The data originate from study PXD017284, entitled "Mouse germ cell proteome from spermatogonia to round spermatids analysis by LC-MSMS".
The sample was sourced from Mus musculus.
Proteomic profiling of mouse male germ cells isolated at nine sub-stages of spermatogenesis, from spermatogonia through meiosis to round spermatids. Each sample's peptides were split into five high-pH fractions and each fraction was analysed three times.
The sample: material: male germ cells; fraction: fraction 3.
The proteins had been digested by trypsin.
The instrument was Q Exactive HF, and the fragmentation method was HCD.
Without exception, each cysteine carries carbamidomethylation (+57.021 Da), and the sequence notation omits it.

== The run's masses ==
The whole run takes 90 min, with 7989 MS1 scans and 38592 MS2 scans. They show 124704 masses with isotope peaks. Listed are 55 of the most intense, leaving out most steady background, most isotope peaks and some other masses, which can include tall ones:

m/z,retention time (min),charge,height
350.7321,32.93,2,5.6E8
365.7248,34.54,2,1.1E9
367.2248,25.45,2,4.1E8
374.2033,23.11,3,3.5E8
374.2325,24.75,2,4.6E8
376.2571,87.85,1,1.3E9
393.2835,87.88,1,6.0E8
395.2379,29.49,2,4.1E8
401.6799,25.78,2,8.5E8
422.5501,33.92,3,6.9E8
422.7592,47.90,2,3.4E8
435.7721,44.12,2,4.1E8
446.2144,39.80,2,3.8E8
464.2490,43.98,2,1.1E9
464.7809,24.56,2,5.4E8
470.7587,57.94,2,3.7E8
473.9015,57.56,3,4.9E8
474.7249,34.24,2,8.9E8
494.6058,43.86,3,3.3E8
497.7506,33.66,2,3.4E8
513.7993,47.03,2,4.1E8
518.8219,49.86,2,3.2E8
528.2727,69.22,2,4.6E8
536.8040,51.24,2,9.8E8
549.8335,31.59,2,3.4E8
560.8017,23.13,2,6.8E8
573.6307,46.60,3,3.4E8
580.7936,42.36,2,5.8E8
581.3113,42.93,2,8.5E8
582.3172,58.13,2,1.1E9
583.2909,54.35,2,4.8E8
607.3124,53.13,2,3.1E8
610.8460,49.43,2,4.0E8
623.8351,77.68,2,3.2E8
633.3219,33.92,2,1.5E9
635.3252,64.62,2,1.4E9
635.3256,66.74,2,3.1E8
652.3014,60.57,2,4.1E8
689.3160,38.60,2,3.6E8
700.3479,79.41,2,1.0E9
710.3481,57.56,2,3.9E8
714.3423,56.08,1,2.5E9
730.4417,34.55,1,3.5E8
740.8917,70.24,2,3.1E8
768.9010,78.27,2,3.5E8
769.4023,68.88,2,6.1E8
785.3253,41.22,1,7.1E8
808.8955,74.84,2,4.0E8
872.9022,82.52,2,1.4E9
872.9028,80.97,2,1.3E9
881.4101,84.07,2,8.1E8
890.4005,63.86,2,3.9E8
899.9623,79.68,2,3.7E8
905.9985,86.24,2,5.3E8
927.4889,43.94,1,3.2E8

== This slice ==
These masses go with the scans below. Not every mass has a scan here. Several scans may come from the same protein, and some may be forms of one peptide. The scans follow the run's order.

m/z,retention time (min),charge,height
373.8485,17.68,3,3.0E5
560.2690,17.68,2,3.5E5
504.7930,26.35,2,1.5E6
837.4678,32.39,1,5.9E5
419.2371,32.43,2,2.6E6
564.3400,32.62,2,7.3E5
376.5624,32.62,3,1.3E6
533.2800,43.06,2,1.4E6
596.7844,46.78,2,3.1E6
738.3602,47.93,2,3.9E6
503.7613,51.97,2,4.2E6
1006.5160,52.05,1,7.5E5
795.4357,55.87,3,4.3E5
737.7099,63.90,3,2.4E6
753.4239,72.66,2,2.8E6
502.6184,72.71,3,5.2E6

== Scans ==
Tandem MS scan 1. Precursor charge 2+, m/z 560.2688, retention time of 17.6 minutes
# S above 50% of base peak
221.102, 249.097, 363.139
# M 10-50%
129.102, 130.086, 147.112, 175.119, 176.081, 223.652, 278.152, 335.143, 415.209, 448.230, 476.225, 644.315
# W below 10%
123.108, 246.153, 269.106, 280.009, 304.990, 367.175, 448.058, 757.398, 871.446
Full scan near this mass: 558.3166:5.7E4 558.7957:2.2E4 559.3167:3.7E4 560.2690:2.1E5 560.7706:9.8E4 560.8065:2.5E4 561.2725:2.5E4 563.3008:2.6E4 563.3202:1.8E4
Labelled peaks: y1 +K (147.11), y2 +M (278.15), y3 +H (415.21), y5 +TQ (644.32), y6 +I (757.40), y7 +N (871.45), b2 +[Gln->pyro-Glu]-QH (249.10), b3 +N (363.14), b4 +I (476.23), y1-H2O (129.10), y1-NH3 (130.09), a2 (221.10), a3 (335.14), a4 (448.23), HM internal (269.11)
Suggested sequence: [Gln->pyro-Glu]-QHNITQHMK
Assignment confidence: very strong, 99%
Source protein: Intraflagellar transport protein 46 homolog (Ift46, Q9DB07)

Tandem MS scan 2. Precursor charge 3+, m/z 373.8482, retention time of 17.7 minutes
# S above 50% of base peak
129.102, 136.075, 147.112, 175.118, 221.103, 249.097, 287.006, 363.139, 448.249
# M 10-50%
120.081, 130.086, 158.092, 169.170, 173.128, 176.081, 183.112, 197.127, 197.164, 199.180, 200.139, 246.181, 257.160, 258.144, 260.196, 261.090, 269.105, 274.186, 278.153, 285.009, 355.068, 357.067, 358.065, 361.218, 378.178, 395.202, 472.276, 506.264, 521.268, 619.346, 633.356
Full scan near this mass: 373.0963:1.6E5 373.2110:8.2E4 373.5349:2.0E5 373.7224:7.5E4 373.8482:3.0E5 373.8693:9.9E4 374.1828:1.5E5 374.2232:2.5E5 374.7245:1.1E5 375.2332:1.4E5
Same neutral mass as scan 1, in a different charge state and at about the same time. Recurring here: that scan's b2, b3, y1 and y2.
Labelled peaks: y1 +K (147.11), y2 +M (278.15), b2 +[Gln->pyro-Glu]-QH (249.10), b3 +N (363.14), y1-H2O (129.10), y1-NH3 (130.09), a2 (221.10)
Suggested sequence: [Gln->pyro-Glu]-QHNITQHMK
Assignment confidence: strong, 85%
Competing matches: other (very weak, 15%)
Source protein: Intraflagellar transport protein 46 homolog (Ift46, Q9DB07)

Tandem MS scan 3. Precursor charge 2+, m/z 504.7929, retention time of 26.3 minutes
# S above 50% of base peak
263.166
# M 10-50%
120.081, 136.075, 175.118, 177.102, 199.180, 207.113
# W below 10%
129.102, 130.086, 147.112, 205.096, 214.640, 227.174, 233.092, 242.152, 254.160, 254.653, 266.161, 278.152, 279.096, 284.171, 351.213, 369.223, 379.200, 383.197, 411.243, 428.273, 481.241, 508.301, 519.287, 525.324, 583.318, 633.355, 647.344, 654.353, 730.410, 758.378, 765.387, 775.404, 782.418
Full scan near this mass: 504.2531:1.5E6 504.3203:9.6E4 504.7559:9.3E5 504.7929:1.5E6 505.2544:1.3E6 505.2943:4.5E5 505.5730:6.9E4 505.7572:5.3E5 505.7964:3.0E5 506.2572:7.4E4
Labelled peaks: y1 +K (147.11), y2 +H (284.17), y5 +ALD (583.32), y6 +A (654.35), y7 +Q (782.42), b2 +IL (227.17), y1-H2O (129.10), y1-NH3 (130.09), y2-H2O (266.16), y7-NH3 (765.39), y7-NH3^2+ (383.20), a2 (199.18)
Suggested sequence: ILQAALDHK
Assignment confidence: very strong, 99%
Source protein: Methionine synthase (Mtr, A6H5Y3)

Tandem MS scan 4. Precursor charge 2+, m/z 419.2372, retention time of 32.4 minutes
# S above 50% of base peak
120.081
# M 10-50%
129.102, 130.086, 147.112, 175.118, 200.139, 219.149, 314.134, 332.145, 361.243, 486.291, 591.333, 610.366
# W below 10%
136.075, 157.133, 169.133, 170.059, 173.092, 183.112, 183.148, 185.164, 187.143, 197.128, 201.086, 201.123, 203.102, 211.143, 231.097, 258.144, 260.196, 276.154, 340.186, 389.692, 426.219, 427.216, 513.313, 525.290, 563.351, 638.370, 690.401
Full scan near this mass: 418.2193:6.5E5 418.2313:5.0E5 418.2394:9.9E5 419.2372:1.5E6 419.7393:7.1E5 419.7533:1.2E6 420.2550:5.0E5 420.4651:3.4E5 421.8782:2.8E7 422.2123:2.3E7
Labelled peaks: y1 +K (147.11), y2 +L (260.20), y3 +T (361.24), y5 +TE (591.33), y6 +V (690.40), y1-H2O (129.10), y1-NH3 (130.09), a2 (219.15), VT-H2O internal (183.11), VT internal (201.12), TE-CO internal (203.10), TE internal (231.10), TET-H2O internal (314.13), TET internal (332.15), imm. F (120.08)
Suggested sequence: FVTETLK
Assignment confidence: very strong, 99%
Source protein: Testis-expressed protein 10 (Tex10, Q3URQ0)

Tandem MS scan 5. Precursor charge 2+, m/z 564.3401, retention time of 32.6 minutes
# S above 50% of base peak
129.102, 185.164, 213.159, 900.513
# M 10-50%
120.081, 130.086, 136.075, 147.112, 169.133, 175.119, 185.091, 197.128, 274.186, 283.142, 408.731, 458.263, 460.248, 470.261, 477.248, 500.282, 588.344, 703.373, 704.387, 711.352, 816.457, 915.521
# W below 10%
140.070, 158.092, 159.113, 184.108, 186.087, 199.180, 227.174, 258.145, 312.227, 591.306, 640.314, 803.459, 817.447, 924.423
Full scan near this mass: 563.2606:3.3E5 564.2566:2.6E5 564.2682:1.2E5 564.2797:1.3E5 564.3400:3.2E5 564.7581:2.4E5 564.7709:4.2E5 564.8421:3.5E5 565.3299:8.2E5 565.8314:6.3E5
Labelled peaks: y1 +R (175.12), y2 +V (274.19), y4 +GE (460.25), y5 +K (588.34), y6 +D (703.37), y7 +L (816.46), y7^2+ (408.73), y8 +V (915.52), y8^2+ (458.26), b2 +VI (213.16), b3 +V (312.23), y1-NH3 (158.09), a2 (185.16)
Suggested sequence: VIVLDKGEVR
Assignment confidence: very strong, 99%
Source protein: Multidrug resistance-associated protein 1 (Abcc1, O35379)
Looks chimeric with: TKPVLSSLER (2+, m/z 565.33): y5 (591.31), y6 (704.39), y7 (803.46), y8 (900.51)

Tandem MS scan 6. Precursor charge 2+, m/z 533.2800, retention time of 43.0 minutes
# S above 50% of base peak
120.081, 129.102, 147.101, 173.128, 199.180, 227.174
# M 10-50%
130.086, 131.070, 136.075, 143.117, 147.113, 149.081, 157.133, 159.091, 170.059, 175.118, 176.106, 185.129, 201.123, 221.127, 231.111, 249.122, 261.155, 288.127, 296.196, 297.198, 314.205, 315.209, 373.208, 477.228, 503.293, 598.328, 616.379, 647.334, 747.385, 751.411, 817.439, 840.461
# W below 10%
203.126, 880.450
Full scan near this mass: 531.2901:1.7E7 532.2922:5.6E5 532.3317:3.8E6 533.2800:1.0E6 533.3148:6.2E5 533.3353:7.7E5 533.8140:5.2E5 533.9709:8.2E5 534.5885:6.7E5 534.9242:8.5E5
Labelled peaks: y1 +K (147.11), y2 +N (261.16), y4 +SE (477.23), y6 +GL (647.33), y8 +GL (817.44), b2 +FT (249.12), y1-H2O (129.10), y1-NH3 (130.09), b2-H2O (231.11), a2 (221.13), imm. F (120.08)
Suggested sequence: FTGLGLSENK
Assignment confidence: very strong, 99%
Source protein: Glutamine--tRNA ligase (Qars1, Q8BML9)

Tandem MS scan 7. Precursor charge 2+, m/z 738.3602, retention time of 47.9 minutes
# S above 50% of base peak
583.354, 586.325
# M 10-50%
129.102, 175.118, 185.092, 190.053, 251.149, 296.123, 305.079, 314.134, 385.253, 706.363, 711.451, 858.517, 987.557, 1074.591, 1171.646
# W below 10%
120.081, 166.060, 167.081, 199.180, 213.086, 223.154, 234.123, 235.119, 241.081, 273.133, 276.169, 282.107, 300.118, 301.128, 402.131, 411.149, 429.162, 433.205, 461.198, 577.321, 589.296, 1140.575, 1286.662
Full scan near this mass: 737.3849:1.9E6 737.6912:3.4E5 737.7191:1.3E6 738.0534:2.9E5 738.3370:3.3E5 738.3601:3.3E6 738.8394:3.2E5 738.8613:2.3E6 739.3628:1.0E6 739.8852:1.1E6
Labelled peaks: y1 +R (175.12), y3 +PL (385.25), y5 +PT (583.35), y6 +K (711.45), y7 +F (858.52), y8 +E (987.56), y9 +S (1074.59), y10 +P (1171.65), y10^2+ (586.33), y11 +D (1286.66), b1 +[Acetyl]-M[Oxidation] (190.05), b2 +D (305.08), b3 +P (402.13), y10-H2O^2+ (577.32), b2-CH4SO (241.08), precursor-CH4SO^2+ (706.36), PS-H2O internal (167.08), PS internal (185.09), DP internal (213.09), FK internal (276.17), DPS-H2O internal (282.11), PSE-H2O internal (296.12), DPS internal (300.12), PSE internal (314.13), DPSE internal (429.16), PSEF internal (461.20), PSEFK internal (589.30), imm. F (120.08)
Suggested sequence: [Acetyl]-M[Oxidation]DPSEFKPTPLR
Assignment confidence: very strong, 99%
Source protein: DNA repair protein SWI5 homolog (Swi5, A0A0A0MQ99)

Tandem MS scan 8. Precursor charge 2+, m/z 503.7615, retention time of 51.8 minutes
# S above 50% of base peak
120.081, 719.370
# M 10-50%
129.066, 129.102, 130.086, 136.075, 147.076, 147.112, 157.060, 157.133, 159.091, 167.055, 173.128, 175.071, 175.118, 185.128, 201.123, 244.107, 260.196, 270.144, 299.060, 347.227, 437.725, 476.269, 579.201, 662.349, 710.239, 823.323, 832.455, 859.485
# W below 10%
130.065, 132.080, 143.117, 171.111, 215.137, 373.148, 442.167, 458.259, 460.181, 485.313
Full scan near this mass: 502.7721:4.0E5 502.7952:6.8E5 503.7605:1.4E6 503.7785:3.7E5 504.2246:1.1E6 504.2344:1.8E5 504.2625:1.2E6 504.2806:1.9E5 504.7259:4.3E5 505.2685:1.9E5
Labelled peaks: y1 +K (147.11), y2 +L (260.20), y3 +S (347.23), y4 +E (476.27), y5 +W (662.35), y6 +G (719.37), y7 +L (832.46), b2 +SS (175.07), y1-H2O (129.10), y1-NH3 (130.09), y4-H2O (458.26), b2-H2O (157.06), b3-H2O (270.14), a2 (147.08), LG-CO internal (143.12), LG internal (171.11), SL-CO internal (173.13), SL internal (201.12), GW internal (244.11), GWE internal (373.15), GWES internal (460.18), imm. W (159.09)
Suggested sequence: SSLGWESLK
Assignment confidence: very strong, 99%
Source protein: Bifunctional polynucleotide phosphatase/kinase (Pnkp, Q9JLV6)

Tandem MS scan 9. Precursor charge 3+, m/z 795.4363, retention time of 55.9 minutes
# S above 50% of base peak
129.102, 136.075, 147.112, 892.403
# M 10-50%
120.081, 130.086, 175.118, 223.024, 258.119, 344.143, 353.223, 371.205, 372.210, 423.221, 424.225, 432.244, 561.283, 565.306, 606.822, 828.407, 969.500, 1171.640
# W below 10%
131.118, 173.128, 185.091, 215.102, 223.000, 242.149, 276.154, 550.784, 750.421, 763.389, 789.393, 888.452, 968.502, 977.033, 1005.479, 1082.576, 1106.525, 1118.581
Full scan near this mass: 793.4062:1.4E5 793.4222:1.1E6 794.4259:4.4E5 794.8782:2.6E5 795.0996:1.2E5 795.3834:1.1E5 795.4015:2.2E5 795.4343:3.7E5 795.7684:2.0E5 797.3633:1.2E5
Labelled peaks: y1 +K (147.11), y4 +PST (432.24), y5 +E (561.28), y7 +LD (789.39), y8 +V (888.45), y11 +GLL (1171.64), b3 +VPR (353.22), b5 +PD (565.31), b7 +GK (750.42), b11^2+ (606.82), y1-H2O (129.10), y1-NH3 (130.09)
Suggested sequence: VPRPDGKPDHLGLLVLDEPSTK with an M+1 precursor
Assignment confidence: strong, 90%
Source protein: Intraflagellar transport protein 46 homolog (Ift46, Q9DB07)

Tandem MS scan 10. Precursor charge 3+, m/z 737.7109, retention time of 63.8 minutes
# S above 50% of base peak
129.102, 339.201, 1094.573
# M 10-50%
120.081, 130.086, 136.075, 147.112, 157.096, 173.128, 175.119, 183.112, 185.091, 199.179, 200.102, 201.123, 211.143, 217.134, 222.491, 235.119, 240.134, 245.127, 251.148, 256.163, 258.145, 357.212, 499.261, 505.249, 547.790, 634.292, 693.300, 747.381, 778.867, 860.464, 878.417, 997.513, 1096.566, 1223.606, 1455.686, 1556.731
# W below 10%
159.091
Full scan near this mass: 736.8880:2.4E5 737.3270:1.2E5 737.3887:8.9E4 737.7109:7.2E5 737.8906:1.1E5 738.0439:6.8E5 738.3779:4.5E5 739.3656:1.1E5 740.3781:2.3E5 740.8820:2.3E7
Labelled peaks: y1 +R (175.12), y4 +ACV (505.25), y5 +E (634.29), y6 +L (747.38), y7 +L (860.46), y8 +H (997.51), y8^2+ (499.26), y9 +P (1094.57), y9^2+ (547.79), y10 +E (1223.61), y12 +TM (1455.69), y13 +T (1556.73), y13^2+ (778.87), y15^2+ +AQ (878.42), b2 +VG (157.10), b3 +V (256.16), b4 +T (357.21), b4-H2O (339.20), a2 (129.10), VT-CO internal (173.13), VT-H2O internal (183.11), AQ internal (200.10), VT internal (201.12), HL internal (251.15)
Suggested sequence: VGVTVAQTTMEPHLLEACVR
Assignment confidence: very strong, 99%
Source protein: Glutamine--tRNA ligase (Qars1, Q8BML9)

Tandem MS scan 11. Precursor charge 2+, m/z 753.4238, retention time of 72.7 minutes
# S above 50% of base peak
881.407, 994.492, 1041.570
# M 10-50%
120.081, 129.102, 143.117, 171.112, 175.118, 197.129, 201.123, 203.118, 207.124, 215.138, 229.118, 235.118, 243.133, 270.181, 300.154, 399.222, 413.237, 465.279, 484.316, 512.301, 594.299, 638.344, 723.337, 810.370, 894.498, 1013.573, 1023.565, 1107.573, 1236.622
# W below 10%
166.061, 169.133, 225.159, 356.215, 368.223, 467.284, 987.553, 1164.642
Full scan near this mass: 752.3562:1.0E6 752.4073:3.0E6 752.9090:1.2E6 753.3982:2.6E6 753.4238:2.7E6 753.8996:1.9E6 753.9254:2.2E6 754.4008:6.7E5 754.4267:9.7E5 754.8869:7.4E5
Labelled peaks: y3 +HVL (368.22), y4 +P (465.28), y10 (1164.64), b2 +EV (229.12), b4 +LA (413.24), b8 (894.50), b9 +F (1041.57), b11^2+ +PH (638.34), b9-H2O (1023.57), a2 (201.12), a9 (1013.57), LAD internal (300.15), VLAD internal (399.22), imm. F (120.08)
Suggested sequence: EVLADRPLFPHVL
Assignment confidence: very strong, 99%
Source protein: Heterogeneous nuclear ribonucleoprotein U (Hnrnpu, Q8VEK3)

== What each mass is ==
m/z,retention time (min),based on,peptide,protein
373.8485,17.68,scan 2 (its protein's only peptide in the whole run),[Gln->pyro-Glu]-QHNITQHMK,Ift46 (rests on one peptide)
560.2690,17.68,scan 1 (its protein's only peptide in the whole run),[Gln->pyro-Glu]-QHNITQHMK,Ift46 (rests on one peptide)
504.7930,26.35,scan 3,ILQAALDHK,Mtr
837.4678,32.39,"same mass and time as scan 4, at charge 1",FVTETLK,Tex10
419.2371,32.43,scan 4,FVTETLK,Tex10
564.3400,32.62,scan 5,VIVLDKGEVR,Abcc1
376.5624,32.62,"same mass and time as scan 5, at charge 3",VIVLDKGEVR,Abcc1
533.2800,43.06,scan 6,FTGLGLSENK,Qars1
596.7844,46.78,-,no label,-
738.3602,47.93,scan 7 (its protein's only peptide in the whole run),[Acetyl]-M[Oxidation]DPSEFKPTPLR,Swi5 (rests on one peptide)
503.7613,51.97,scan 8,SSLGWESLK,Pnkp
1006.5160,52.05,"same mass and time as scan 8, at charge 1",SSLGWESLK,Pnkp
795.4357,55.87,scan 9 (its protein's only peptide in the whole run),VPRPDGKPDHLGLLVLDEPSTK with an M+1 precursor,Ift46 (rests on one peptide)
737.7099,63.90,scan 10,VGVTVAQTTMEPHLLEACVR,Qars1
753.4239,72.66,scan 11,EVLADRPLFPHVL,Hnrnpu
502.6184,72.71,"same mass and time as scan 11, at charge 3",EVLADRPLFPHVL,Hnrnpu

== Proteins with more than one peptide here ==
- Scans 1, 2 and 9: 2 peptides of Intraflagellar transport protein 46 homolog (Ift46, Q9DB07). These scans cover residues 116-137 and 154-162 of its 301 residues.
- Scans 6 and 10: 2 peptides of Glutamine--tRNA ligase (Qars1, Q8BML9). These scans cover residues 10-19 and 539-558 of its 775 residues.